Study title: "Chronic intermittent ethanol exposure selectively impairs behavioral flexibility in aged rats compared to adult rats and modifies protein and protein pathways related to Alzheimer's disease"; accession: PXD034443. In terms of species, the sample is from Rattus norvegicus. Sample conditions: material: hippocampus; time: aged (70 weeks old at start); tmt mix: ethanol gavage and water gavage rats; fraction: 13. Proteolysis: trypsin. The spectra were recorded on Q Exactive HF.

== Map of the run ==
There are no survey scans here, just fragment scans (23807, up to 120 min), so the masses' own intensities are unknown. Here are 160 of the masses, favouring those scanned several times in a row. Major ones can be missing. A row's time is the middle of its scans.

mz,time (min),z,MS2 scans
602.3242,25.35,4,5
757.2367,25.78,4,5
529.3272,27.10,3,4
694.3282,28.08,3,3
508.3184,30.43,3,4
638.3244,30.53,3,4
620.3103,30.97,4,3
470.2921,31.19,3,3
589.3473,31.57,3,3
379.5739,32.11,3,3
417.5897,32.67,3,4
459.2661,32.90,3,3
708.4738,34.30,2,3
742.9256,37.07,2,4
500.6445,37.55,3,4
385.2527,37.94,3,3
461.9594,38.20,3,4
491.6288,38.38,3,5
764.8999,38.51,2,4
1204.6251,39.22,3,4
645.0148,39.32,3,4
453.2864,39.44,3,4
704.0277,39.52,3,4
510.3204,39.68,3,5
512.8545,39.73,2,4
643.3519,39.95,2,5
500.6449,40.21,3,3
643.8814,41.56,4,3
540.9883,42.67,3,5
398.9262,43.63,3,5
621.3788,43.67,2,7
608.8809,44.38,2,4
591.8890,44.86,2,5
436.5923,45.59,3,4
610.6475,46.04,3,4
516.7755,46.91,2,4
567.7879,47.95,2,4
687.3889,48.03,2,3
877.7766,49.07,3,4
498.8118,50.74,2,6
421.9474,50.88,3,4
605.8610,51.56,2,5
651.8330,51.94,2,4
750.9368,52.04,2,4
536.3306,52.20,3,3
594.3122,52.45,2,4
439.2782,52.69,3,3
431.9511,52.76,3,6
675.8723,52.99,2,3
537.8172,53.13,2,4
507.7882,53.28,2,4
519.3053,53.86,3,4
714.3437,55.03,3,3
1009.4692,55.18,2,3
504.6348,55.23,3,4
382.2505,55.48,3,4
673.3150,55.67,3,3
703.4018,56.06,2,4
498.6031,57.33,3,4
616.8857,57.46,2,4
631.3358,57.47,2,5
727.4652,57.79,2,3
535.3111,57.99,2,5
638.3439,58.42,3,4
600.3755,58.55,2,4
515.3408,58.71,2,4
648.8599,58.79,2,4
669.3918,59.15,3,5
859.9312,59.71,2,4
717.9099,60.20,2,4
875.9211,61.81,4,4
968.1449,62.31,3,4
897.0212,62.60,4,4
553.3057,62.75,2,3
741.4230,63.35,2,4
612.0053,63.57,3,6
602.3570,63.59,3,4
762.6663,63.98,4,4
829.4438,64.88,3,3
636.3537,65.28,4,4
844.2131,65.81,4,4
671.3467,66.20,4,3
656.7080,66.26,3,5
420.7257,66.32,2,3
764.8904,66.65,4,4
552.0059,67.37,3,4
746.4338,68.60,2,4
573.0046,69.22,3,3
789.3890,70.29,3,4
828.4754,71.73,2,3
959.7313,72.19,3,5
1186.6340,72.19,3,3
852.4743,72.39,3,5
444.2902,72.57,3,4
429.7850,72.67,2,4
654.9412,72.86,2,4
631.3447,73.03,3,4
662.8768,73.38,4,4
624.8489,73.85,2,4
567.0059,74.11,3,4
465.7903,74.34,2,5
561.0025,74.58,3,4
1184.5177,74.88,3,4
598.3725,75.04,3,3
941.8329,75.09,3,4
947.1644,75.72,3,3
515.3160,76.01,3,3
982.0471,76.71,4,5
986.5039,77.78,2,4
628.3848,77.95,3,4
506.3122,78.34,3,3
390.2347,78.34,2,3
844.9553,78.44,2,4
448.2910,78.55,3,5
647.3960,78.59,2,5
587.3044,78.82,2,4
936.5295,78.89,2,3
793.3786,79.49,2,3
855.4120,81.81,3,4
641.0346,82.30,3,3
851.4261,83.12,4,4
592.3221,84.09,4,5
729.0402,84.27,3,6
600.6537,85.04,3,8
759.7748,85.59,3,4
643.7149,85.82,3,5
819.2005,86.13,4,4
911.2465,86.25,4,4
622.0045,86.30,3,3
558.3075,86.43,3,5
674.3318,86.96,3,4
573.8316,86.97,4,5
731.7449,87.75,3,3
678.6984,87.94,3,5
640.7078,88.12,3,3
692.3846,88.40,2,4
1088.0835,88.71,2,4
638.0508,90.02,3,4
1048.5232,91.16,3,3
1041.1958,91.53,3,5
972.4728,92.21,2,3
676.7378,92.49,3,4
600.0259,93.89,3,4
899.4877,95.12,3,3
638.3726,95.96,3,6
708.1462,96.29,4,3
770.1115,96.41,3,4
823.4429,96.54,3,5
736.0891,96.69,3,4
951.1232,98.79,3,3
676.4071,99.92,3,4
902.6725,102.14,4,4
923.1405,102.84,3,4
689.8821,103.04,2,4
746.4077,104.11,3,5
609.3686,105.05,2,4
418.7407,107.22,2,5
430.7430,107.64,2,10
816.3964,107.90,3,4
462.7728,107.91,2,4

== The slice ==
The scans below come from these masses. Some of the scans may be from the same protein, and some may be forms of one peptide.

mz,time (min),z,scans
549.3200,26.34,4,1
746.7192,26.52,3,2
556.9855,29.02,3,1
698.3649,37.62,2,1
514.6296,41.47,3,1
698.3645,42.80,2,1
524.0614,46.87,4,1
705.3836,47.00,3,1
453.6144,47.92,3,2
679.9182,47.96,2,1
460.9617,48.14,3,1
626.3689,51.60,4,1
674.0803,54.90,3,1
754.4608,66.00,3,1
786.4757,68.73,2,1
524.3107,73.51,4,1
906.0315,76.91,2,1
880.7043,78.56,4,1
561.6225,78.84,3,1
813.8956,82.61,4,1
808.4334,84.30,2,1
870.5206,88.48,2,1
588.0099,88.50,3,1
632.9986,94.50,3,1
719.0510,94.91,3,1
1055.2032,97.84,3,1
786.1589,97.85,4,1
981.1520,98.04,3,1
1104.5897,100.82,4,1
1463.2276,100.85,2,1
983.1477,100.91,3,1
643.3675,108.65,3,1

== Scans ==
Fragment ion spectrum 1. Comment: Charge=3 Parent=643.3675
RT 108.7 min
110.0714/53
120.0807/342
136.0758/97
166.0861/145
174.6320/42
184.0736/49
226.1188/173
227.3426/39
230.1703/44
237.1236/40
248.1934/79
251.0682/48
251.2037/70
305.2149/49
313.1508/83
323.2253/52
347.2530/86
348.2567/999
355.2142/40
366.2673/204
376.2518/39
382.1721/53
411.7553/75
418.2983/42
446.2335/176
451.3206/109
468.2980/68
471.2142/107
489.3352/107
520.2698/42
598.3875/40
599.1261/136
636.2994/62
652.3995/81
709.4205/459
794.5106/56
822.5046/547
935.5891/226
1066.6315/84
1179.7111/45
Assigned peaks: 166.0861 (y1 +F), 237.1236 (y2 +A), 636.2994 (y6), 376.2518 (b1 +[TMTpro]-A), 489.3352 (b2 +L), 652.3995 (b3 +Y), 709.4205 (b4 +G), 822.5046 (b5 +L), 935.5891 (b6 +L), 1066.6315 (b7 +M), 1179.7111 (b8 +L), 348.2567 (a1), 794.5106 (a5), 226.1188 (internal PQ), 313.1508 (internal PQS), 120.0807 (immonium F), 136.0758 (immonium Y), 305.2149 (whole tag)
Best candidate: [TMTpro]-ALYGLLMLLPQSSAF
Estimated probability: 0.99
Protein: Protein VAC14 homolog (Vac14, Q80W92)

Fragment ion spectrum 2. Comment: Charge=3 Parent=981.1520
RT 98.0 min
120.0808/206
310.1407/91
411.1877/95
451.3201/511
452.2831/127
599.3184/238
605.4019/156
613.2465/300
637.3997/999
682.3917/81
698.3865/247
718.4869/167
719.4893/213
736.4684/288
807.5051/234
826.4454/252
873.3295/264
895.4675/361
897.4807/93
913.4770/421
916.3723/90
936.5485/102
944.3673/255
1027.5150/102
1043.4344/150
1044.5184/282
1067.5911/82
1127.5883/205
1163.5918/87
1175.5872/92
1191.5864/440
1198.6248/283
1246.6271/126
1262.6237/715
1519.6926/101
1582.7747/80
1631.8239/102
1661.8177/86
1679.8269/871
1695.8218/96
Assigned peaks: 451.3201 (y1 +K[TMTpro]), 637.3997 (y2 +W), 736.4684 (y3 +V), 807.5051 (y4 +A), 936.5485 (y5 +E), 1067.5911 (y6 +M), 1582.7747 (y11), 1679.8269 (y12 +P), 452.2831 (b1 +[TMTpro]-F), 599.3184 (b2 +M[Oxidation]), 698.3865 (b3 +V), 826.4454 (b4 +Q), 913.4770 (b5 +S), 1044.5184 (b6 +M), 1191.5864 (b7 +F), 1262.6237 (b8 +A), 1661.8177 (y12-H2O), 895.4675 (b5-H2O), 1127.5883 (b7-CH4SO), 1198.6248 (b8-CH4SO), 1163.5918 (a7), 310.1407 (internal PPD), 411.1877 (internal PPDT), 613.2465 (internal PPDTSD), 120.0808 (immonium F)
Best candidate: [TMTpro]-FM[Oxidation]VQSMFAPPDTSDMEAVWK[TMTpro]
Estimated probability: 0.99
Protein: Vesicle-associated membrane protein-associated protein B (Vapb, Q9Z269)

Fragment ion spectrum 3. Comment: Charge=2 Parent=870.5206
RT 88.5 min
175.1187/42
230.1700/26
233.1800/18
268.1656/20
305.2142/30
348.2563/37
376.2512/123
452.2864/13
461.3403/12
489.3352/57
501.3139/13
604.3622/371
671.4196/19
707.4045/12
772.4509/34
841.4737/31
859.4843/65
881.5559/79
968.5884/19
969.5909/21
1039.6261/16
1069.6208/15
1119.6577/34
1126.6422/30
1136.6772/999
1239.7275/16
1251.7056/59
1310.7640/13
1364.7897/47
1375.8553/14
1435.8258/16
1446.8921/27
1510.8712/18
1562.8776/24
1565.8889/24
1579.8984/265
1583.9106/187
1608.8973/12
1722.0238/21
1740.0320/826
Assigned peaks: 175.1187 (y1 +R), 501.3139 (y5), 671.4196 (y7 +GL), 881.5559 (y9 +PL), 968.5884 (y10 +S), 1039.6261 (y11 +A), 1136.6772 (y12 +P), 1251.7056 (y13 +D), 1364.7897 (y14 +L), 376.2512 (b1 +[TMTpro]-A), 489.3352 (b2 +L), 604.3622 (b3 +D), 772.4509 (b5 +PA), 859.4843 (b6 +S), 1069.6208 (b8 +PL), 1126.6422 (b9 +G), 1239.7275 (b10 +L), 1310.7640 (b11 +A), 1119.6577 (y12-NH3), 841.4737 (b6-H2O), 348.2563 (a1), 461.3403 (a2), 1740.0320 (precursor), 268.1656 (internal PLG), 452.2864 (internal PLGLA), 305.2142 (whole tag), 969.5909 (y10+i)
Best candidate: [TMTpro]-ALDPASPLGLALAAR
Estimated probability: 0.99
Protein: SH3 and multiple ankyrin repeat domains protein 1 (Shank1, Q9WV48)

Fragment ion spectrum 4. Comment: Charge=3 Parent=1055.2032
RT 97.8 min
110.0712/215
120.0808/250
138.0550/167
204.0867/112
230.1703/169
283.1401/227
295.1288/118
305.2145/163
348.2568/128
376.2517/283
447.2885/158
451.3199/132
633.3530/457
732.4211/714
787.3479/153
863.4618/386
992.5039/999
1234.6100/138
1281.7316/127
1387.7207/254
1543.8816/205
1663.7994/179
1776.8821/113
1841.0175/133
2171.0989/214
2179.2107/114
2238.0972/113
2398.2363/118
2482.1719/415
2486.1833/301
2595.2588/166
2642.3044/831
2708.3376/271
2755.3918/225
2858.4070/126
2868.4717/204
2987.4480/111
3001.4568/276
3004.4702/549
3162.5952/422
Assigned peaks: 295.1288 (y2 +FE), 787.3479 (y6), 1663.7994 (y11), 1776.8821 (y12 +L), 376.2517 (b1 +[TMTpro]-A), 447.2885 (b2 +A), 633.3530 (b4 +GE), 732.4211 (b5 +V), 863.4618 (b6 +M), 992.5039 (b7 +E), 1387.7207 (b11), 2642.3044 (y20-H2O), 348.2568 (a1), 283.1401 (internal PAN), 120.0808 (immonium F), 305.2145 (whole tag)
Best candidate: [TMTpro]-AAGEVMEPANLLAEEK[TMTpro]DEDLLFE plus a sodium ion in place of a proton (+21.982 Da), site not determined
Estimated probability: 0.40
Protein: V-type proton ATPase subunit D (Atp6v1d, A0A8I6A161), if the peptide is right

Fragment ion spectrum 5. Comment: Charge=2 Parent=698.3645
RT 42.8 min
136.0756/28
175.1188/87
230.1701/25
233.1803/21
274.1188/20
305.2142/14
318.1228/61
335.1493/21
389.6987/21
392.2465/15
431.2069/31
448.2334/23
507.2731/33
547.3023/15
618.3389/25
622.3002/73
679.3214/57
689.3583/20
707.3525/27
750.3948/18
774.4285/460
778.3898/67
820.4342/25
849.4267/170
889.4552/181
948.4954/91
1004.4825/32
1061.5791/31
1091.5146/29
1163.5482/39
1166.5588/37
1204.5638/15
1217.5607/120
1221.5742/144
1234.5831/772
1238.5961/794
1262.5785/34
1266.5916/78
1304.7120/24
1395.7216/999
Assigned peaks: 175.1188 (y1 +R), 335.1493 (y2 +C[Carbamidomethyl]), 448.2334 (y3 +I), 547.3023 (y4 +V), 618.3389 (y5 +A), 774.4285 (y7 +GV), 889.4552 (y8 +D), 1004.4825 (y9 +D), 392.2465 (b1 +[TMTpro]-S), 507.2731 (b2 +D), 622.3002 (b3 +D), 679.3214 (b4 +G), 778.3898 (b5 +V), 849.4267 (b6 +A), 948.4954 (b7 +V), 1061.5791 (b8 +I), 318.1228 (y2-NH3), 431.2069 (y3-NH3), 750.3948 (a5), 689.3583 (precursor-H2O^2), 1395.7216 (precursor), 305.2142 (whole tag)
Best candidate: [TMTpro]-SDDGVAVIC[Carbamidomethyl]R
Estimated probability: 0.99
Protein: Cell adhesion molecule 2 (Cadm2, Q1WIM2)

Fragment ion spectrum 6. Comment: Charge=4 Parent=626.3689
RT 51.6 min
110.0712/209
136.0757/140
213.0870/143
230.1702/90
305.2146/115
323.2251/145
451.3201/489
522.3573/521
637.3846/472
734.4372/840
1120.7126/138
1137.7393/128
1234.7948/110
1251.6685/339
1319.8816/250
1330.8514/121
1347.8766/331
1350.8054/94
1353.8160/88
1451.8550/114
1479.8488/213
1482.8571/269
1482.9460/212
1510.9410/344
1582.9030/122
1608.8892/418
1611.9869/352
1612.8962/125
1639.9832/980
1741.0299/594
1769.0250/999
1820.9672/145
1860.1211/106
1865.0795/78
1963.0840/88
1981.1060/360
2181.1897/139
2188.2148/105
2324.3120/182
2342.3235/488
Assigned peaks: 451.3201 (y1 +K[TMTpro]), 522.3573 (y2 +A), 637.3846 (y3 +D), 734.4372 (y4 +P), 1137.7393 (b4), 1234.7948 (b5 +P), 1347.8766 (b6 +L), 1510.9410 (b7 +Y), 1639.9832 (b8 +E), 1769.0250 (b9 +E), 1981.1060 (b11 +PD), 1120.7126 (b4-NH3), 1330.8514 (b6-NH3), 1963.0840 (b11-H2O), 1319.8816 (a6), 1482.9460 (a7), 1611.9869 (a8), 1741.0299 (a9), 213.0870 (internal PD), 136.0757 (immonium Y), 305.2146 (whole tag)
Best candidate: [TMTpro]-RK[TMTpro]PFPLYEEPDAK[TMTpro]
Estimated probability: 0.99
Protein: A-kinase anchor protein 8 (Akap8, Q63014)

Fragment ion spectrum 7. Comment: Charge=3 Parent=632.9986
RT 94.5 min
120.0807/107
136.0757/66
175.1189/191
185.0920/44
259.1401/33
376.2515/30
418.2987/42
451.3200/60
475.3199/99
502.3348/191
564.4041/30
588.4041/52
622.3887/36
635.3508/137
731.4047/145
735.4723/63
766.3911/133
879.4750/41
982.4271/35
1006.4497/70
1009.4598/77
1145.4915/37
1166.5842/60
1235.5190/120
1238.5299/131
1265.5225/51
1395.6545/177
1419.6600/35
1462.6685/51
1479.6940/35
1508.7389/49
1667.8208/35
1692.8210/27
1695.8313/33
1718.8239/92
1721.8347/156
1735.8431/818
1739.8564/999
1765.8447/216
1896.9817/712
Assigned peaks: 175.1189 (y1 +R), 502.3348 (y4 +LIT), 731.4047 (y6 +ND), 1479.6940 (y12), 418.2987 (b1 +[TMTpro]-I), 475.3199 (b2 +G), 588.4041 (b3 +L), 735.4723 (b4 +F), 1166.5842 (b7 +YMD[Cation:Na]), 1395.6545 (b9 +ND), 1508.7389 (b10 +L), 259.1401 (y2-NH3), 982.4271 (y8-NH3), 1145.4915 (y9-NH3), 1462.6685 (y12-NH3), 1896.9817 (precursor), 120.0807 (immonium F), 136.0757 (immonium Y)
Best candidate: [TMTpro]-IGLFYMDNDLITR with a sodium ion in place of a proton (+21.982 Da) (unlocalised)
Estimated probability: 0.90
Protein: 26S proteasome non-ATPase regulatory subunit 6 (Psmd6, Q6PCT9)

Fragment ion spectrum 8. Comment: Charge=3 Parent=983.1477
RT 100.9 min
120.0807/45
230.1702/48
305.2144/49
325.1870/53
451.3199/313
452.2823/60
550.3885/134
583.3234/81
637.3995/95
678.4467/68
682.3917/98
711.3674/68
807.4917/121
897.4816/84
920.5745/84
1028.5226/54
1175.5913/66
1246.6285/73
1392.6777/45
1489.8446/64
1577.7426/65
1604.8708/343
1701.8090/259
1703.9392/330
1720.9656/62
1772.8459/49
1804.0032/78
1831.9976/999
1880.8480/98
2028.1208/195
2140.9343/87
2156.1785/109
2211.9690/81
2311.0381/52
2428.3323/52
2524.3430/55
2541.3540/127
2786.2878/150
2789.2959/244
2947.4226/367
Against scan 2, the neutral mass is about 5.99 Da heavier. Shared peaks include that scan's b1, y1 and y2.
Assigned peaks: 451.3199 (y1 +K[TMTpro]), 637.3995 (y2 +W), 1701.8090 (y12), 1772.8459 (y13 +A), 452.2823 (b1 +[TMTpro]-F), 583.3234 (b2 +M), 682.3917 (b3 +V), 897.4816 (b5 +QS), 1028.5226 (b6 +M), 1175.5913 (b7 +F), 1246.6285 (b8 +A), 1577.7426 (b11 +PPD[Cation:Na]), 1880.8480 (b14 +TSD), 2140.9343 (b16 +ME), 2211.9690 (b17 +A), 2311.0381 (b18 +V), 2947.4226 (precursor), 120.0807 (immonium F), 305.2144 (whole tag)
Best candidate: [TMTpro]-FMVQSMFAPPDTSDMEAVWK[TMTpro] with a sodium ion in place of a proton (+21.982 Da); the site is not settled
Estimated probability: 0.90
Protein: Vesicle-associated membrane protein-associated protein B (Vapb, Q9Z269)

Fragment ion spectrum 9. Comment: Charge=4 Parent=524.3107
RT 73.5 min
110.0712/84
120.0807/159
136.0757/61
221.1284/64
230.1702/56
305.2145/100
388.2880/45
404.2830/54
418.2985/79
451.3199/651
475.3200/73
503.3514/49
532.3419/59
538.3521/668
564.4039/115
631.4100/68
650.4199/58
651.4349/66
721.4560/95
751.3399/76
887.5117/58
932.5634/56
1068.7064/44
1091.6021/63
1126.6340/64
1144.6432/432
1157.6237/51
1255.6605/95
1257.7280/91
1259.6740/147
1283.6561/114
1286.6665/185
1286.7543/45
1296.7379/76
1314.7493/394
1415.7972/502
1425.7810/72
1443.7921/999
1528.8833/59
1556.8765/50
Assigned peaks: 451.3199 (y1 +K[TMTpro]), 538.3521 (y2 +S), 651.4349 (y3 +L), 418.2985 (b1 +[TMTpro]-L), 475.3200 (b2 +G), 932.5634 (b5 +W[Oxidation]VR), 1144.6432 (b7 +PD), 1257.7280 (b8 +L), 1314.7493 (b9 +G), 1443.7921 (b10 +E), 1556.8765 (b11 +L), 1126.6340 (b7-H2O), 1296.7379 (b9-H2O), 1425.7810 (b10-H2O), 1286.7543 (a9), 1415.7972 (a10), 1528.8833 (a11), 305.2145 (whole tag)
Best candidate: [TMTpro]-LGW[Oxidation]VRPDLGELSK[TMTpro]
Estimated probability: 0.70
Protein: NADH dehydrogenase [ubiquinone] 1 alpha subcomplex subunit 8 (Ndufa8, F7EXQ7), if the peptide is right

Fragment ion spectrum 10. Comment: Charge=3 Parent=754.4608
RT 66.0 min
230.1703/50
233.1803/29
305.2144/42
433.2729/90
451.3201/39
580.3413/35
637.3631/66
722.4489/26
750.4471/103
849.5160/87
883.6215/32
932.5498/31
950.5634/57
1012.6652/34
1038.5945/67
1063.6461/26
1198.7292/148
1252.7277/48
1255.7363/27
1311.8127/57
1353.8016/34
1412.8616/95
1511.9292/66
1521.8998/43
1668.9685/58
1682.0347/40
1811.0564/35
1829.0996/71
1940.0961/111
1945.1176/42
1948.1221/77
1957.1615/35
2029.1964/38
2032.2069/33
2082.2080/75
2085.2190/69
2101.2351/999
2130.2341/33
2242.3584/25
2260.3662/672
Assigned peaks: 451.3201 (y1 +K[TMTpro]), 883.6215 (y2 +K[TMTpro]), 1012.6652 (y3 +E), 1198.7292 (y5 +GE), 1311.8127 (y6 +I), 1412.8616 (y7 +T), 1511.9292 (y8 +V), 1682.0347 (y10 +GI), 1829.0996 (y11 +F), 433.2729 (b1 +[TMTpro]-Q), 580.3413 (b2 +F), 637.3631 (b3 +G), 750.4471 (b4 +I), 849.5160 (b5 +V), 950.5634 (b6 +T), 1063.6461 (b7 +I), 1811.0564 (b11), 932.5498 (b6-H2O), 722.4489 (a4), 305.2144 (whole tag)
Best candidate: [TMTpro]-QFGIVTIGEEK[TMTpro]K[TMTpro]
Estimated probability: 0.99
Protein: Neuronal membrane glycoprotein M6-a (Gpm6a, Q812E9)

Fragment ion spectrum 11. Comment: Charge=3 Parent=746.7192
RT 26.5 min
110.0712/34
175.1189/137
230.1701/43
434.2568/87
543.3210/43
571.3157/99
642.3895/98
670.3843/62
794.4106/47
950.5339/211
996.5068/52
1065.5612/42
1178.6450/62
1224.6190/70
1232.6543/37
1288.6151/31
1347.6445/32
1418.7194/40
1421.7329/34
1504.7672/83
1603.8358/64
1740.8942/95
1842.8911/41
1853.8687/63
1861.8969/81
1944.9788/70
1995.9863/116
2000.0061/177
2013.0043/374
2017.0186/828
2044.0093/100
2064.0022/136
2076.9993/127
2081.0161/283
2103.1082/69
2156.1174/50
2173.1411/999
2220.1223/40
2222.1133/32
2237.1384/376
Assigned peaks: 175.1189 (y1 +R), 950.5339 (y5), 1065.5612 (y6 +D), 1178.6450 (y7 +I), 1421.7329 (y9 +NE), 434.2568 (b1 +[TMTpro]-E), 571.3157 (b2 +H), 670.3843 (b3 +V), 1288.6151 (b8), 1504.7672 (y10-CH4SO), 1603.8358 (y11-CH4SO), 1740.8942 (y12-CH4SO), 996.5068 (b6-CH4SO), 1224.6190 (b8-CH4SO), 543.3210 (a2), 642.3895 (a3), 110.0712 (immonium H)
Best candidate: [TMTpro]-EHVM[Oxidation]NEIDNNK[TMTpro]DR
Estimated probability: 0.99
Protein: Nucleobindin-2 (Nucb2, Q9JI85)

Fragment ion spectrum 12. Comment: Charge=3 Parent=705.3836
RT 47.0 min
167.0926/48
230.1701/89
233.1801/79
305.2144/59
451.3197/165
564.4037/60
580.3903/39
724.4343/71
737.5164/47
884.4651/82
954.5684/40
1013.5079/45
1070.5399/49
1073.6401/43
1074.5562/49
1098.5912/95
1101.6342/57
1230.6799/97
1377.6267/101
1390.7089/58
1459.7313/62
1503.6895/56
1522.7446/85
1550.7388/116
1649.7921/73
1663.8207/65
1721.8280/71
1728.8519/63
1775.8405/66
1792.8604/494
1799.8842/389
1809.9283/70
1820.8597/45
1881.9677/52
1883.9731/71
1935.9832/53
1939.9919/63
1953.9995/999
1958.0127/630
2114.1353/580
Assigned peaks: 451.3197 (y1 +K[TMTpro]), 564.4037 (y2 +I), 724.4343 (y3 +C[Carbamidomethyl]), 884.4651 (y4 +C[Carbamidomethyl]), 1013.5079 (y5 +E), 1377.6267 (y8 +GC[Carbamidomethyl]F), 737.5164 (b1 +[TMTpro]-K[TMTpro]), 954.5684 (b3 +GC[Carbamidomethyl]), 1101.6342 (b4 +F), 1230.6799 (b5 +E), 1390.7089 (b6 +C[Carbamidomethyl]), 1550.7388 (b7 +C[Carbamidomethyl]), 1663.8207 (b8 +I), 1073.6401 (a4), 1522.7446 (a7), 2114.1353 (precursor), 305.2144 (whole tag)
Best candidate: [TMTpro]-K[TMTpro]GC[Carbamidomethyl]FEC[Carbamidomethyl]C[Carbamidomethyl]IK[TMTpro]
Estimated probability: 0.99
Protein: Neuronal membrane glycoprotein M6-a (Gpm6a, Q812E9) (or a close relative)

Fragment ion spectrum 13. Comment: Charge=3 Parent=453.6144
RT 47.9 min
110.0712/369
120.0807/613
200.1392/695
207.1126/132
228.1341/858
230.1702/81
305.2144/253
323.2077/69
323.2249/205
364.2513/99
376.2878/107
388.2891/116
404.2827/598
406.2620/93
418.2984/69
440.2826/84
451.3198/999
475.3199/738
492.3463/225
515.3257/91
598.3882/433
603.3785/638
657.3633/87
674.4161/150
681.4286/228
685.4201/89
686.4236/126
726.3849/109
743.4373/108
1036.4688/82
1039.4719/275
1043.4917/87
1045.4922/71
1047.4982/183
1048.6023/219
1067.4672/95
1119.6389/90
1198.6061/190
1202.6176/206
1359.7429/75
Assigned peaks: 451.3198 (y1 +K[TMTpro]), 598.3882 (y2 +F), 685.4201 (y3 +S), 418.2984 (b1 +[TMTpro]-L), 475.3199 (b2 +G), 603.3785 (b3 +Q), 674.4161 (b4 +A), 743.4373 (b5-H2O), 120.0807 (immonium F), 305.2144 (whole tag)
Best candidate: [TMTpro]-LGQASFK[TMTpro]
Estimated probability: 0.75
Close rivals: [TMTpro]-VAQASFK[TMTpro] (0.15)
The evidence is split between these peptides.

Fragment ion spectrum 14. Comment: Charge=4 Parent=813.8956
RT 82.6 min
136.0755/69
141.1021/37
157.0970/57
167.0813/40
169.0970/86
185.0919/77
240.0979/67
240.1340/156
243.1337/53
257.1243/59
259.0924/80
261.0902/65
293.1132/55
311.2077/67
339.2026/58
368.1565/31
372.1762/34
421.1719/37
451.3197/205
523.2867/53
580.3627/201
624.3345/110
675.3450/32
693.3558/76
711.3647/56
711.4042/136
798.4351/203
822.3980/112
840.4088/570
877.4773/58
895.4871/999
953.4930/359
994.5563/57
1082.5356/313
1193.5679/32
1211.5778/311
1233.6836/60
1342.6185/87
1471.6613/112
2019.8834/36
Assigned peaks: 451.3197 (y1 +K[TMTpro]), 580.3627 (y2 +E), 711.4042 (y3 +M), 798.4351 (y4 +S), 895.4871 (y5 +P), 994.5563 (y6 +V), 1233.6836 (y9 +PAA), 523.2867 (b2 +[TMTpro]-SM), 624.3345 (b3 +T), 711.3647 (b4 +S), 840.4088 (b5 +E), 953.4930 (b6 +L), 1082.5356 (b7 +E), 1211.5778 (b8 +E), 1342.6185 (b9 +M), 1471.6613 (b10 +E), 2019.8834 (b14), 877.4773 (y5-H2O), 693.3558 (b4-H2O), 822.3980 (b5-H2O), 1193.5679 (b8-H2O), 141.1021 (internal PA-CO), 157.0970 (internal PS-CO), 167.0813 (internal PS-H2O), 169.0970 (internal PA), 185.0919 (internal PS), 240.1340 (internal PAA), 243.1337 (internal EL), 257.1243 (internal QQ), 259.0924 (internal EE), 261.0902 (internal EM), 293.1132 (internal EY), 339.2026 (internal PAAV), 372.1762 (internal ELE), 421.1719 (internal YEQ), 136.0755 (immonium Y)
Best candidate: [TMTpro]-SMTSELEEMEYEQQPAAVPSMEK[TMTpro]
Estimated probability: 0.99
Protein: a variant or close relative of SH3 and multiple ankyrin repeat domains protein 1 (Shank1, Q9WV48)

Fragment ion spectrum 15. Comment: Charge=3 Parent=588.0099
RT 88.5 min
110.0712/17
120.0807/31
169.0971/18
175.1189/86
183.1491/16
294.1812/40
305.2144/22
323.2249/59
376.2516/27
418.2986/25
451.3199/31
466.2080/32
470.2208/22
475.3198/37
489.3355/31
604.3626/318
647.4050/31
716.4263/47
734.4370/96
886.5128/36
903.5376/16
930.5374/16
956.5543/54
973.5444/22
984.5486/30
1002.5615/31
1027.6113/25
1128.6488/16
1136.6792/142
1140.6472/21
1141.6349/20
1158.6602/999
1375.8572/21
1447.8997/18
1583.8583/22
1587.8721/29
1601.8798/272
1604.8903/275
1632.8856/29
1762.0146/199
Assigned peaks: nothing assigned
Best candidate: no peptide assigned

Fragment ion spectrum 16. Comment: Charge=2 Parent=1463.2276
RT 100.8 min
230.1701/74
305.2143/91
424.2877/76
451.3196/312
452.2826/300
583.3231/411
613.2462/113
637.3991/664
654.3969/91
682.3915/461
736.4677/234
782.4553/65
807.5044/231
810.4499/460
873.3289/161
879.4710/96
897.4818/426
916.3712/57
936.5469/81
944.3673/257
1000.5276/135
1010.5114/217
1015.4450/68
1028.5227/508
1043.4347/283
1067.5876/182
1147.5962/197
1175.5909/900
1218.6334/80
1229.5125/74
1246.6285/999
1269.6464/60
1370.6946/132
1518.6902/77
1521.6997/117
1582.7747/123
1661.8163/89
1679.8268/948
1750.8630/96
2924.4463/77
Compared with scan 2, the neutral mass is about 15.99 Da lighter. Shared peaks include that scan's y1, y2, y3, y4, y5, y6, y11 and y12. Shifted by that mass: that scan's b2 to 583.3231, b3 to 682.3915, b4 to 810.4499, b5 to 897.4818, b6 to 1028.5227.
Assigned peaks: 451.3196 (y1 +K[TMTpro]), 637.3991 (y2 +W), 736.4677 (y3 +V), 807.5044 (y4 +A), 936.5469 (y5 +E), 1067.5876 (y6 +M), 1269.6464 (y8 +SD), 1370.6946 (y9 +T), 1582.7747 (y11 +PD), 1679.8268 (y12 +P), 1750.8630 (y13 +A), 452.2826 (b1 +[TMTpro]-F), 583.3231 (b2 +M), 682.3915 (b3 +V), 810.4499 (b4 +Q), 897.4818 (b5 +S), 1028.5227 (b6 +M), 1175.5909 (b7 +F), 1246.6285 (b8 +A), 1661.8163 (y12-H2O), 879.4710 (b5-H2O), 1010.5114 (b6-H2O), 424.2877 (a1), 654.3969 (a3), 782.4553 (a4), 1000.5276 (a6), 1147.5962 (a7), 1218.6334 (a8), 613.2462 (internal PPDTSD), 305.2143 (whole tag)
Best candidate: [TMTpro]-FMVQSMFAPPDTSDMEAVWK[TMTpro]
Estimated probability: 0.99
Protein: Vesicle-associated membrane protein-associated protein B (Vapb, Q9Z269)

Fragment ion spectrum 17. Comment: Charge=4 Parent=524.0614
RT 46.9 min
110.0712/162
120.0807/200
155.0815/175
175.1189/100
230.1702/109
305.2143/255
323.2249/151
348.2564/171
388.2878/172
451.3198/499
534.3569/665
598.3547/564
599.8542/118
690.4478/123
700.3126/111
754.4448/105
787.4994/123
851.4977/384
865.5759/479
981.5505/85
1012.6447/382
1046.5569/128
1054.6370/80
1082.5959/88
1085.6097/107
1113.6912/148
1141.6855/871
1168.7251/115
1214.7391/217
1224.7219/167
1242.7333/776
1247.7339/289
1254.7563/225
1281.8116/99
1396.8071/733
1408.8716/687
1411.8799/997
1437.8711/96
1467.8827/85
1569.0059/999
Assigned peaks: 451.3198 (y1 +K[TMTpro]), 598.3547 (y2 +M[Oxidation]), 754.4448 (y4 +GV), 851.4977 (y5 +P), 865.5759 (b2 +[TMTpro]-QK[TMTpro]), 1012.6447 (b3 +F), 1141.6855 (b4 +E), 1242.7333 (b5 +T), 1396.8071 (b7 +PG), 534.3569 (y2-CH4SO), 690.4478 (y4-CH4SO), 787.4994 (y5-CH4SO), 1224.7219 (b5-H2O), 1113.6912 (a4), 1214.7391 (a5), 155.0815 (internal PG), 120.0807 (immonium F), 305.2143 (whole tag)
Best candidate: [TMTpro]-QK[TMTpro]FETPGVM[Oxidation]K[TMTpro]
Estimated probability: 0.99
Protein: 2-oxoglutarate dehydrogenase-like, mitochondrial (Ogdhl, D3ZQD3)

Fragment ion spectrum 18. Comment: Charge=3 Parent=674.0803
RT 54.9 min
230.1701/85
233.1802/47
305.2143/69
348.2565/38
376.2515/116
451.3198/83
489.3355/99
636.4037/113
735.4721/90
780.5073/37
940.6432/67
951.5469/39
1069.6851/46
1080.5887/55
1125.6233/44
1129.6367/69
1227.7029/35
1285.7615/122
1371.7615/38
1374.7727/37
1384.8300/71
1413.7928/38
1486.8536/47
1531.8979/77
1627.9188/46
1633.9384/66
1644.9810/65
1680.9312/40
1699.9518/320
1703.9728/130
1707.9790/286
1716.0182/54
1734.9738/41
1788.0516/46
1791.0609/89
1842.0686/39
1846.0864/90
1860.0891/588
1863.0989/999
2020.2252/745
Assigned peaks: 451.3198 (y1 +K[TMTpro]), 940.6432 (y3 +GK[TMTpro]), 1069.6851 (y4 +E), 1285.7615 (y6 +SE), 1384.8300 (y7 +V), 1531.8979 (y8 +F), 1644.9810 (y9 +L), 376.2515 (b1 +[TMTpro]-A), 489.3355 (b2 +L), 636.4037 (b3 +F), 735.4721 (b4 +V), 951.5469 (b6 +SE), 1080.5887 (b7 +E), 348.2565 (a1), 2020.2252 (precursor), 305.2143 (whole tag)
Best candidate: [TMTpro]-ALFVSEEGK[TMTpro]K[TMTpro]
Estimated probability: 0.99
Protein: Complement C2 (Q7TP05)

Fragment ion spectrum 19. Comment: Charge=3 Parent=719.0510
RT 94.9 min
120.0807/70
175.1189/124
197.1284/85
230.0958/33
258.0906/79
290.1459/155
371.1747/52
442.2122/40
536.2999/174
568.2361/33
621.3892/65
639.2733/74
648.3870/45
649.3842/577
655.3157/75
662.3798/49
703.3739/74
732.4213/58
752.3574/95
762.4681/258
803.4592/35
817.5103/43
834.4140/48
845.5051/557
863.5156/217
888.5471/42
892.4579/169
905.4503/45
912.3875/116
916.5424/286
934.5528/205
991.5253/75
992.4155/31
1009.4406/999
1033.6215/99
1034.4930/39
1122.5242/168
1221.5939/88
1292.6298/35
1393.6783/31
Assigned peaks: 175.1189 (y1 +R), 290.1459 (y2 +D), 568.2361 (y4 +YD), 639.2733 (y5 +A), 752.3574 (y6 +L), 912.3875 (y7 +C[Carbamidomethyl]), 1009.4406 (y8 +P), 1122.5242 (y9 +L), 1221.5939 (y10 +V), 1292.6298 (y11 +A), 1393.6783 (y12 +T), 536.2999 (b3 +[TMTpro]-SSG), 649.3842 (b4 +I), 762.4681 (b5 +L), 863.5156 (b6 +T), 934.5528 (b7 +A), 1033.6215 (b8 +V), 992.4155 (y8-NH3), 845.5051 (b6-H2O), 916.5424 (b7-H2O), 621.3892 (a4), 230.0958 (internal PC[Carbamidomethyl]-CO), 258.0906 (internal PC[Carbamidomethyl]), 371.1747 (internal LPC[Carbamidomethyl]), 442.2122 (internal PC[Carbamidomethyl]LA)
Best candidate: [TMTpro]-SSGILTAVLPC[Carbamidomethyl]LAYDDR
Estimated probability: 0.99
Protein: Protein VAC14 homolog (Vac14, Q80W92)

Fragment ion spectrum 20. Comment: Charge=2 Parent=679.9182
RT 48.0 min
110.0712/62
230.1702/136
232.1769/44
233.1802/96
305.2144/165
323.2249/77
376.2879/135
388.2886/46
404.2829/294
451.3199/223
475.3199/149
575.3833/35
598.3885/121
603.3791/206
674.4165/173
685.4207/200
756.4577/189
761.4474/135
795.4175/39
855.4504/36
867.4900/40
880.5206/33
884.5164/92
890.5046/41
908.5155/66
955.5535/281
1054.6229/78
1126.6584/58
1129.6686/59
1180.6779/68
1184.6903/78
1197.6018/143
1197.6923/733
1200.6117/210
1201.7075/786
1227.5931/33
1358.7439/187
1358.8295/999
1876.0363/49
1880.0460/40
Assigned peaks: 451.3199 (y1 +K[TMTpro]), 598.3885 (y2 +F), 685.4207 (y3 +S), 756.4577 (y4 +A), 884.5164 (y5 +Q), 955.5535 (y6 +A), 404.2829 (b1 +[TMTpro]-V), 475.3199 (b2 +A), 603.3791 (b3 +Q), 674.4165 (b4 +A), 761.4474 (b5 +S), 908.5155 (b6 +F), 867.4900 (y5-NH3), 890.5046 (b6-H2O), 376.2879 (a1), 575.3833 (a3), 880.5206 (a6), 1358.8295 (precursor), 305.2144 (whole tag)
Best candidate: [TMTpro]-VAQASFK[TMTpro]
Estimated probability: 0.99
Protein: 3-hydroxy-3-methylglutaryl-CoA lyase, cytoplasmic (Hmgcll1, D4A5C3)

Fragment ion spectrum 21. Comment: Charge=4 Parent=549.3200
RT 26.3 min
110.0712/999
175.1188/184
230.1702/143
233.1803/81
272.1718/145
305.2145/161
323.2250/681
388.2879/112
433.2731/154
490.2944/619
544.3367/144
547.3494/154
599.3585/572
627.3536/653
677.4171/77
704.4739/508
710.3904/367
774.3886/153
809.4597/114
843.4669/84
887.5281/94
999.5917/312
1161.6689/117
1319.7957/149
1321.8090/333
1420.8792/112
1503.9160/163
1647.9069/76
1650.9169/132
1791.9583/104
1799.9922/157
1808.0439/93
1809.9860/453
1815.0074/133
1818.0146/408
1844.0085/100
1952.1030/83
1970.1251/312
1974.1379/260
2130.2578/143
Assigned peaks: nothing assigned
Best candidate: no peptide assigned

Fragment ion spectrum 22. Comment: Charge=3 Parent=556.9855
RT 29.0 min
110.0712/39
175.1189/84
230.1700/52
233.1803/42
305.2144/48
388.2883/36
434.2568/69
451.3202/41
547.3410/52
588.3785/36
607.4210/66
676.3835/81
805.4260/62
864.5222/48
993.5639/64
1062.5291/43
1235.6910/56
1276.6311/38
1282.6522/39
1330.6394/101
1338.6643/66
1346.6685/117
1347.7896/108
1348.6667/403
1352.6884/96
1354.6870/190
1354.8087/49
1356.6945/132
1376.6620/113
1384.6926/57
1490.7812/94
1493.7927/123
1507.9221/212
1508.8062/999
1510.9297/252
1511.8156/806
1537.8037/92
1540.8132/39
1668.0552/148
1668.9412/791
Assigned peaks: 175.1189 (y1 +R), 607.4210 (y2 +K[TMTpro]), 864.5222 (y4 +QE), 993.5639 (y5 +E), 1235.6910 (y7 +LE), 434.2568 (b1 +[TMTpro]-E), 547.3410 (b2 +L), 676.3835 (b3 +E), 805.4260 (b4 +E), 1062.5291 (b6 +QE), 1668.9412 (precursor), 305.2144 (whole tag)
Best candidate: [TMTpro]-ELEEQEK[TMTpro]R
Estimated probability: 0.90
Protein: Ubiquitin carboxyl-terminal hydrolase 47 (Usp47, A0A8I6A571)

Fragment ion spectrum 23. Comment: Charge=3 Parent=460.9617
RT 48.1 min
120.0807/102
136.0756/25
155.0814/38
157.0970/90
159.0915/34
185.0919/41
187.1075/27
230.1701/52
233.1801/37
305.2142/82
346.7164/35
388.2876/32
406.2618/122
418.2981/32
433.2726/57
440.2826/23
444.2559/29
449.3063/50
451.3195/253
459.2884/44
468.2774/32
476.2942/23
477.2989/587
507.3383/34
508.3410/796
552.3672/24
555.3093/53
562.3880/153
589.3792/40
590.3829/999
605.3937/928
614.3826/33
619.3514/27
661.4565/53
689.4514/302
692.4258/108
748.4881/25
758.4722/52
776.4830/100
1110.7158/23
Assigned peaks: 451.3195 (y1 +K[TMTpro]), 508.3410 (y2 +G), 605.3937 (y3 +P), 692.4258 (y4 +S), 346.7164 (y4^2), 406.2618 (b1 +[TMTpro]-T), 477.2989 (b2 +A), 590.3829 (b3 +L), 689.4514 (b4 +V), 776.4830 (b5 +S), 459.2884 (b2-H2O), 758.4722 (b5-H2O), 449.3063 (a2), 562.3880 (a3), 661.4565 (a4), 748.4881 (a5), 155.0814 (internal PG), 157.0970 (internal SP-CO), 185.0919 (internal SP), 187.1075 (internal VS), 305.2142 (whole tag)
Best candidate: [TMTpro]-TALVSPGK[TMTpro]
Estimated probability: 0.99
Protein: G protein-regulated inducer of neurite outgrowth 1 (Gprin1, A0A8I6AJM0)

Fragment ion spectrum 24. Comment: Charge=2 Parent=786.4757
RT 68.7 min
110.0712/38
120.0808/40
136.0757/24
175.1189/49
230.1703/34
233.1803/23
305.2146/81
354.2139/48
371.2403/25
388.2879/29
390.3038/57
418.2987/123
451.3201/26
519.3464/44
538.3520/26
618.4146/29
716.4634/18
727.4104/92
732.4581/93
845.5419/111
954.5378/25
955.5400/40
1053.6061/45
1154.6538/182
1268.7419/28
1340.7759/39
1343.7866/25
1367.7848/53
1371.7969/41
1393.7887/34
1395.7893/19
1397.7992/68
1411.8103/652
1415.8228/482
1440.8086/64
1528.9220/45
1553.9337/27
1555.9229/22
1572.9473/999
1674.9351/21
Assigned peaks: 175.1189 (y1 +R), 371.2403 (y3 +PV), 727.4104 (y7), 954.5378 (y9 +NL), 1053.6061 (y10 +V), 1154.6538 (y11 +T), 418.2987 (b1 +[TMTpro]-I), 519.3464 (b2 +T), 618.4146 (b3 +V), 732.4581 (b4 +N), 845.5419 (b5 +L), 354.2139 (y3-NH3), 390.3038 (a1), 305.2146 (whole tag)
Best candidate: [TMTpro]-ITVNLPASTPVR
Estimated probability: 0.99
Protein: Ubiquitin carboxyl-terminal hydrolase 47 (Usp47, A0A8I6A571)

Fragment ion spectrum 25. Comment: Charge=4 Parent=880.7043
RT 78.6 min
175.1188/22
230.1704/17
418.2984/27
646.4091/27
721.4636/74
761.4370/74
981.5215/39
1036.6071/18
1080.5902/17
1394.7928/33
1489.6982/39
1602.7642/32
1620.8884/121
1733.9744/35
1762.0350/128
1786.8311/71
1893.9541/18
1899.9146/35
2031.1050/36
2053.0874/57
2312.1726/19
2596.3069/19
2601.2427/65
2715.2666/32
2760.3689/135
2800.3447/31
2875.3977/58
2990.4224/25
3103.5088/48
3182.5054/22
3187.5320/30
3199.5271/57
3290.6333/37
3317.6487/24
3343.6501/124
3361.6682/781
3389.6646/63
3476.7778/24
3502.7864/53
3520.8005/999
Assigned peaks: 175.1188 (y1 +R), 721.4636 (y3 +NK[TMTpro]), 1036.6071 (y6 +TVD), 1394.7928 (y10), 1620.8884 (y12 +PE), 1733.9744 (y13 +L), 2031.1050 (y16 +PAE), 2596.3069 (y21), 418.2984 (b1 +[TMTpro]-L), 646.4091 (b3 +ID), 761.4370 (b4 +D), 981.5215 (b6 +YG), 1080.5902 (b7 +V), 1489.6982 (b10 +EE[Cation:Na]E), 1786.8311 (b13 +PAE), 1899.9146 (b14 +L)
Best candidate: [TMTpro]-LIDDYGVEEEPAELPEGTSLTVDNK[TMTpro]R with a sodium ion in place of a proton (+21.982 Da) (unlocalised)
Estimated probability: 0.90
Protein: Transcriptional activator protein Pur-alpha (Fragments) (Pura, P86252)

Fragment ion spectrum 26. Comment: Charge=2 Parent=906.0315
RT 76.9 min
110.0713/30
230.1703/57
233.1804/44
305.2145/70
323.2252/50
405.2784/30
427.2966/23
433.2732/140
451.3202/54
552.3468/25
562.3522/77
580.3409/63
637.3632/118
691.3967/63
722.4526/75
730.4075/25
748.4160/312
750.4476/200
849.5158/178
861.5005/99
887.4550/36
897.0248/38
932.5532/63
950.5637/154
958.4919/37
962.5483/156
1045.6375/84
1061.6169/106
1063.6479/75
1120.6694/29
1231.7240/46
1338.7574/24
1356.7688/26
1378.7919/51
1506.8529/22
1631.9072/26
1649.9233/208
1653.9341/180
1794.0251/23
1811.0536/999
Relative to scan 10, this peptide measures about 450.31 Da lighter. The peaks in common include scan 10's b1, b2, b3, b4, b5, b6, b7 and y1. Moved by the same mass: that scan's y3 to 562.3522 (y2 here), y5 to 748.4160 (y4 here), y6 to 861.5005 (y5 here), y7 to 962.5483 (y6 here), y8 to 1061.6169 (y7 here).
Assigned peaks: 451.3202 (y1 +K[TMTpro]), 562.3522 (y2 +E[Dehydrated]), 691.3967 (y3 +E), 748.4160 (y4 +G), 861.5005 (y5 +I), 962.5483 (y6 +T), 1061.6169 (y7 +V), 1231.7240 (y9 +GI), 1378.7919 (y10 +F), 433.2732 (b1 +[TMTpro]-Q), 580.3409 (b2 +F), 637.3632 (b3 +G), 750.4476 (b4 +I), 849.5158 (b5 +V), 950.5637 (b6 +T), 1063.6479 (b7 +I), 1120.6694 (b8 +G), 730.4075 (y4-H2O), 932.5532 (b6-H2O), 1045.6375 (b7-H2O), 405.2784 (a1), 552.3468 (a2), 722.4526 (a4), 897.0248 (precursor-H2O^2), 1811.0536 (precursor), 305.2145 (whole tag)
Best candidate: [TMTpro]-QFGIVTIGEE[Dehydrated]K[TMTpro]
Estimated probability: 0.75
Close rivals: [TMTpro]-QFGIVTIGE[Dehydrated]EK[TMTpro] (0.10)
Positional isomers that this scan does not fully resolve.
Protein: Neuronal membrane glycoprotein M6-a (Gpm6a, Q812E9)

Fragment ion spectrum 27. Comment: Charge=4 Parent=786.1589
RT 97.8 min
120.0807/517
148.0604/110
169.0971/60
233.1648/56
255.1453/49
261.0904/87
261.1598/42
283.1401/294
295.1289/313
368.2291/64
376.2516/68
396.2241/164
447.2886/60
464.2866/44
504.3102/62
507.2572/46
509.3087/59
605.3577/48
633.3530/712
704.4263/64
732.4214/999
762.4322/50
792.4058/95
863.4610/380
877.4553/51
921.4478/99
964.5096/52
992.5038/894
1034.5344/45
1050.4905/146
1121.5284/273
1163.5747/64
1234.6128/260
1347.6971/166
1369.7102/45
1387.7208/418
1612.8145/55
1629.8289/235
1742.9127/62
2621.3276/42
Assigned peaks: 148.0604 (y1 +E), 295.1289 (y2 +F), 376.2516 (b1 +[TMTpro]-A), 447.2886 (b2 +A), 504.3102 (b3 +G), 633.3530 (b4 +E), 732.4214 (b5 +V), 863.4610 (b6 +M), 992.5038 (b7 +E), 1387.7208 (b11), 2621.3276 (b19), 1369.7102 (b11-H2O), 605.3577 (a4), 704.4263 (a5), 964.5096 (a7), 169.0971 (internal PA), 233.1648 (internal LF-CO), 261.0904 (internal ME), 261.1598 (internal LF), 283.1401 (internal PAN), 396.2241 (internal PANL), 509.3087 (internal PANLL), 762.4322 (internal AEEK[TMTpro]), 792.4058 (internal K[TMTpro]DED), 120.0807 (immonium F)
Best candidate: [TMTpro]-AAGEVMEPANLLAEEK[TMTpro]DEDLLFE
Estimated probability: 0.99
Protein: V-type proton ATPase subunit D (Atp6v1d, A0A8I6A161)

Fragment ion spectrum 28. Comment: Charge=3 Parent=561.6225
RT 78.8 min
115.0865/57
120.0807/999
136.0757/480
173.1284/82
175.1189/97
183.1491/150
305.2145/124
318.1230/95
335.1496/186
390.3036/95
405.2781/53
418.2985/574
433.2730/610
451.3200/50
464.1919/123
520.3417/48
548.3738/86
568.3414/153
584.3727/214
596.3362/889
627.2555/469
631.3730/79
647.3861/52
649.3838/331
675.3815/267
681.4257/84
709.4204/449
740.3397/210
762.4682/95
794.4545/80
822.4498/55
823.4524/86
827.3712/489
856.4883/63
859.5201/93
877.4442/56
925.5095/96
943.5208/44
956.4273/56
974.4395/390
Assigned peaks: 175.1189 (y1 +R), 335.1496 (y2 +C[Carbamidomethyl]), 464.1919 (y3 +E), 627.2555 (y4 +Y), 740.3397 (y5 +L), 827.3712 (y6 +S), 974.4395 (y7 +F), 433.2730 (b1 +[TMTpro]-Q), 596.3362 (b2 +Y), 709.4204 (b3 +L), 856.4883 (b4 +F), 943.5208 (b5 +S), 318.1230 (y2-NH3), 956.4273 (y7-H2O), 925.5095 (b5-H2O), 405.2781 (a1), 568.3414 (a2), 681.4257 (a3), 120.0807 (immonium F), 136.0757 (immonium Y), 305.2145 (whole tag)
Best candidate: [TMTpro]-QYLFSLYEC[Carbamidomethyl]R
Estimated probability: 0.99
Protein: 26S proteasome non-ATPase regulatory subunit 6 (Psmd6, Q6PCT9)

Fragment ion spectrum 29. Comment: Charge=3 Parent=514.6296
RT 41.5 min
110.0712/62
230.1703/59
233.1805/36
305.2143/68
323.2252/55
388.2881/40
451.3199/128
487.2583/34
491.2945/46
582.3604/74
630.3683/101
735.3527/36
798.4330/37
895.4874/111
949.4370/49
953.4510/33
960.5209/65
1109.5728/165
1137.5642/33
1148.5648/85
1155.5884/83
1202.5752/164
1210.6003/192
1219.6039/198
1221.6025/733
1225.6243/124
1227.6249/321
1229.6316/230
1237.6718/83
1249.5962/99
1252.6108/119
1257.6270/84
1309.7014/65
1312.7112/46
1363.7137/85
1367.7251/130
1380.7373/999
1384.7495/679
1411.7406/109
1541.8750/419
Assigned peaks: 451.3199 (y1 +K[TMTpro]), 582.3604 (y2 +M), 798.4330 (y4 +SE), 895.4874 (y5 +P), 491.2945 (b1 +[TMTpro]-W), 960.5209 (b5), 630.3683 (b2-NH3), 1541.8750 (precursor), 305.2143 (whole tag)
Best candidate: [TMTpro]-WRPSEMK[TMTpro]
Estimated probability: 0.90
Protein: Ubiquitin carboxyl-terminal hydrolase 47 (Usp47, A0A8I6A571)

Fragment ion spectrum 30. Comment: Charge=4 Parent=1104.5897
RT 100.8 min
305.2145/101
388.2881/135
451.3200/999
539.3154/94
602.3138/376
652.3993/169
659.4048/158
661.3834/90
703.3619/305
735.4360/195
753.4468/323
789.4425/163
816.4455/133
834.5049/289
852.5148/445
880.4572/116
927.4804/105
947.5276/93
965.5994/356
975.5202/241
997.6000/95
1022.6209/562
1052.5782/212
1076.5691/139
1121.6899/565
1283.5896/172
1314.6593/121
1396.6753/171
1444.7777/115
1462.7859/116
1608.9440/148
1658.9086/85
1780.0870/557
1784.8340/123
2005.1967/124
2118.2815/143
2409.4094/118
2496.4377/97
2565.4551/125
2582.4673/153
Assigned peaks: 451.3200 (y1 +K[TMTpro]), 602.3138 (y2 +C[Trioxidation]), 703.3619 (y3 +T), 816.4455 (y4 +L), 539.3154 (b2 +[TMTpro]-AY), 652.3993 (b3 +L), 753.4468 (b4 +T), 852.5148 (b5 +V), 965.5994 (b6 +L), 1022.6209 (b7 +G), 1121.6899 (b8 +V), 1780.0870 (b11 +PEK[TMTpro]), 2005.1967 (b13 +PQ), 2118.2815 (b14 +I), 2409.4094 (b17 +SGF), 2496.4377 (b18 +S), 927.4804 (y5-NH3), 735.4360 (b4-H2O), 834.5049 (b5-H2O), 2565.4551 (b19-H2O), 659.4048 (internal PEK[TMTpro]), 997.6000 (internal PEK[TMTpro]PQI), 305.2145 (whole tag)
Best candidate: [TMTpro]-AYLTVLGVPEK[TMTpro]PQISGFSSPVM[Oxidation]EGDLMQLTC[Trioxidation]K[TMTpro]
Estimated probability: 0.50
Close rivals: [TMTpro]-AYLTVLGVPEK[TMTpro]PQISGFSSPVMEGDLM[Oxidation]QLTC[Trioxidation]K[TMTpro] (0.40)
Positional isomers that this scan does not fully resolve.
Protein: Cell adhesion molecule 2 (Cadm2, Q1WIM2)

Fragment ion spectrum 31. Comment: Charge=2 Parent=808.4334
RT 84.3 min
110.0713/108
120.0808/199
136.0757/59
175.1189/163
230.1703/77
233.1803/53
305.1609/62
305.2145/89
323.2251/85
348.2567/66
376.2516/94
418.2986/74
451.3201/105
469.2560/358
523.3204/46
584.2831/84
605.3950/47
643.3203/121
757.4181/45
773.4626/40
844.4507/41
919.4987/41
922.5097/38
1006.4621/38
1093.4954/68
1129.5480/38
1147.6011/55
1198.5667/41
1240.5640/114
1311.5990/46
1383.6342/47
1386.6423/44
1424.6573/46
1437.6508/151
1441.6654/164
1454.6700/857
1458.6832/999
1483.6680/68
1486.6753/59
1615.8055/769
Assigned peaks: 175.1189 (y1 +R), 469.2560 (y3 +FF), 584.2831 (y4 +N[Deamidated]), 1198.5667 (y10), 418.2986 (b1 +[TMTpro]-L), 919.4987 (b6), 1147.6011 (b8 +LN[Deamidated]), 305.1609 (y2-NH3), 120.0808 (immonium F), 305.2145 (whole tag)
Best candidate: [TMTpro]-LVNGC[Carbamidomethyl]ALN[Deamidated]FFR
Estimated probability: 0.99
Protein: NADH dehydrogenase [ubiquinone] 1 alpha subcomplex subunit 8 (Ndufa8, F7EXQ7)

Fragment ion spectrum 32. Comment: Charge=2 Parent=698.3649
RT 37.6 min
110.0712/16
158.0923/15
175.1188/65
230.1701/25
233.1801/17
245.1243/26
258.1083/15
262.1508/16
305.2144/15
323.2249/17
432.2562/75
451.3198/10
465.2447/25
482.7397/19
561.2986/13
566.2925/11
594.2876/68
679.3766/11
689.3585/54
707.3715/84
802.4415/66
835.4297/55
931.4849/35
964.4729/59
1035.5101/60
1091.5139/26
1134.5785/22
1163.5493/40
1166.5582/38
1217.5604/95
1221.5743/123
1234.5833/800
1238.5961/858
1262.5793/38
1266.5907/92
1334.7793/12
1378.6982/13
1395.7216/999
Assigned peaks: 175.1188 (y1 +R), 262.1508 (y2 +S), 432.2562 (y4 +AV), 561.2986 (y5 +E), 689.3585 (y6 +Q), 802.4415 (y7 +I), 931.4849 (y8 +E), 465.2447 (b1 +[TMTpro]-C[Carbamidomethyl]), 594.2876 (b2 +E), 707.3715 (b3 +I), 835.4297 (b4 +Q), 964.4729 (b5 +E), 1035.5101 (b6 +A), 1134.5785 (b7 +V), 158.0923 (y1-NH3), 245.1243 (y2-NH3), 566.2925 (a2), 679.3766 (a3), 1395.7216 (precursor), 305.2144 (whole tag)
Best candidate: [TMTpro]-C[Carbamidomethyl]EIQEAVSR
Estimated probability: 0.99
Protein: RAB GTPase activating protein 1 (Rabgap1, D3ZX42)

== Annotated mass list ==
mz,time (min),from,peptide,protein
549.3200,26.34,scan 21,unlabelled,-
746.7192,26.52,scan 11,[TMTpro]-EHVM[Oxidation]NEIDNNK[TMTpro]DR,Nucb2
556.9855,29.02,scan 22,[TMTpro]-ELEEQEK[TMTpro]R,Usp47
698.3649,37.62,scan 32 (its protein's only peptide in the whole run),[TMTpro]-C[Carbamidomethyl]EIQEAVSR,Rabgap1 (rests on one peptide)
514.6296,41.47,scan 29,[TMTpro]-WRPSEMK[TMTpro],Usp47
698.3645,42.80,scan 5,[TMTpro]-SDDGVAVIC[Carbamidomethyl]R,Cadm2
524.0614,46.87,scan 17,[TMTpro]-QK[TMTpro]FETPGVM[Oxidation]K[TMTpro],Ogdhl
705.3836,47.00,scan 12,[TMTpro]-K[TMTpro]GC[Carbamidomethyl]FEC[Carbamidomethyl]C[Carbamidomethyl]IK[TMTpro],Gpm6a (or a close relative)
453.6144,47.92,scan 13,[TMTpro]-LGQASFK[TMTpro] (uncertain),-
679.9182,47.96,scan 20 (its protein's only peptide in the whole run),[TMTpro]-VAQASFK[TMTpro],Hmgcll1 (rests on one peptide)
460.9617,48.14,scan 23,[TMTpro]-TALVSPGK[TMTpro],Gprin1
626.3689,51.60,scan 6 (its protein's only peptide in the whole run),[TMTpro]-RK[TMTpro]PFPLYEEPDAK[TMTpro],Akap8 (rests on one peptide)
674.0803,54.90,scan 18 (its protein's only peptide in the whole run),[TMTpro]-ALFVSEEGK[TMTpro]K[TMTpro],Complement C2 (Q7TP05) (rests on one peptide)
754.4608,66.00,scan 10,[TMTpro]-QFGIVTIGEEK[TMTpro]K[TMTpro],Gpm6a
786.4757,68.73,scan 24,[TMTpro]-ITVNLPASTPVR,Usp47
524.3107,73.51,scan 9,[TMTpro]-LGW[Oxidation]VRPDLGELSK[TMTpro] (uncertain),"Ndufa8, if the peptide is right"
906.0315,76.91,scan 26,[TMTpro]-QFGIVTIGEE[Dehydrated]K[TMTpro] (site uncertain),Gpm6a
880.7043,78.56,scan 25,"[TMTpro]-LIDDYGVEEEPAELPEGTSLTVDNK[TMTpro]R, carrying a sodium ion in place of a proton (+21.982 Da) at an undetermined site",Pura
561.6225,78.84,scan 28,[TMTpro]-QYLFSLYEC[Carbamidomethyl]R,Psmd6
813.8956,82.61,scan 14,[TMTpro]-SMTSELEEMEYEQQPAAVPSMEK[TMTpro],a variant or close relative of Shank1
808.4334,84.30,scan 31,[TMTpro]-LVNGC[Carbamidomethyl]ALN[Deamidated]FFR,Ndufa8
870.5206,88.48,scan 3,[TMTpro]-ALDPASPLGLALAAR,Shank1
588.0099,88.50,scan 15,unlabelled,-
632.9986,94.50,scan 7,"[TMTpro]-IGLFYMDNDLITR plus a sodium ion in place of a proton (+21.982 Da), site not determined",Psmd6
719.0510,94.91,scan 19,[TMTpro]-SSGILTAVLPC[Carbamidomethyl]LAYDDR,Vac14
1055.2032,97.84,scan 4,"[TMTpro]-AAGEVMEPANLLAEEK[TMTpro]DEDLLFE and a sodium ion in place of a proton (+21.982 Da), position not fixed by the fragments (only a guess)","Atp6v1d, if the peptide is right"
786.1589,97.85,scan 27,[TMTpro]-AAGEVMEPANLLAEEK[TMTpro]DEDLLFE,Atp6v1d
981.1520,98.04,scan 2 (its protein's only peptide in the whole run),[TMTpro]-FM[Oxidation]VQSMFAPPDTSDMEAVWK[TMTpro],Vapb (rests on one peptide)
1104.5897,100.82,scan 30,[TMTpro]-AYLTVLGVPEK[TMTpro]PQISGFSSPVM[Oxidation]EGDLMQLTC[Trioxidation]K[TMTpro] (site uncertain),Cadm2
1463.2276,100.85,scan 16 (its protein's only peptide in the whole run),[TMTpro]-FMVQSMFAPPDTSDMEAVWK[TMTpro],Vapb (rests on one peptide)
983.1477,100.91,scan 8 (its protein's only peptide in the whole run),"[TMTpro]-FMVQSMFAPPDTSDMEAVWK[TMTpro] and a sodium ion in place of a proton (+21.982 Da), position not fixed by the fragments",Vapb (rests on one peptide)
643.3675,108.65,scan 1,[TMTpro]-ALYGLLMLLPQSSAF,Vac14

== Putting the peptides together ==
- Scans 1 and 19: 2 peptides of Protein VAC14 homolog (Vac14, Q80W92). These scans cover residues 297-313 and 697-711 of its 783 residues.
- Scans 3 and 14: 2 peptides of SH3 and multiple ankyrin repeat domains protein 1 (Shank1, Q9WV48) or of its close relatives.
- Scans 5 and 30: 2 peptides of Cell adhesion molecule 2 (Cadm2, Q1WIM2). These scans cover residues 116-147 and 195-204 of its 435 residues.
- Scans 7 and 28: 2 peptides of 26S proteasome non-ATPase regulatory subunit 6 (Psmd6, Q6PCT9). These scans cover residues 147-159 and 258-267 of its 389 residues.
- Scans 10, 12 and 26: 3 peptides of Neuronal membrane glycoprotein M6-a (Gpm6a, Q812E9). These scans cover residues 12-20 and 179-190 of its 278 residues. 1 of the peptides could also come from a close relative.
- Scans 22, 24 and 29: 3 peptides of Ubiquitin carboxyl-terminal hydrolase 47 (Usp47, A0A8I6A571). These scans cover residues 60-71, 611-618 and 1252-1258 of its 1395 residues.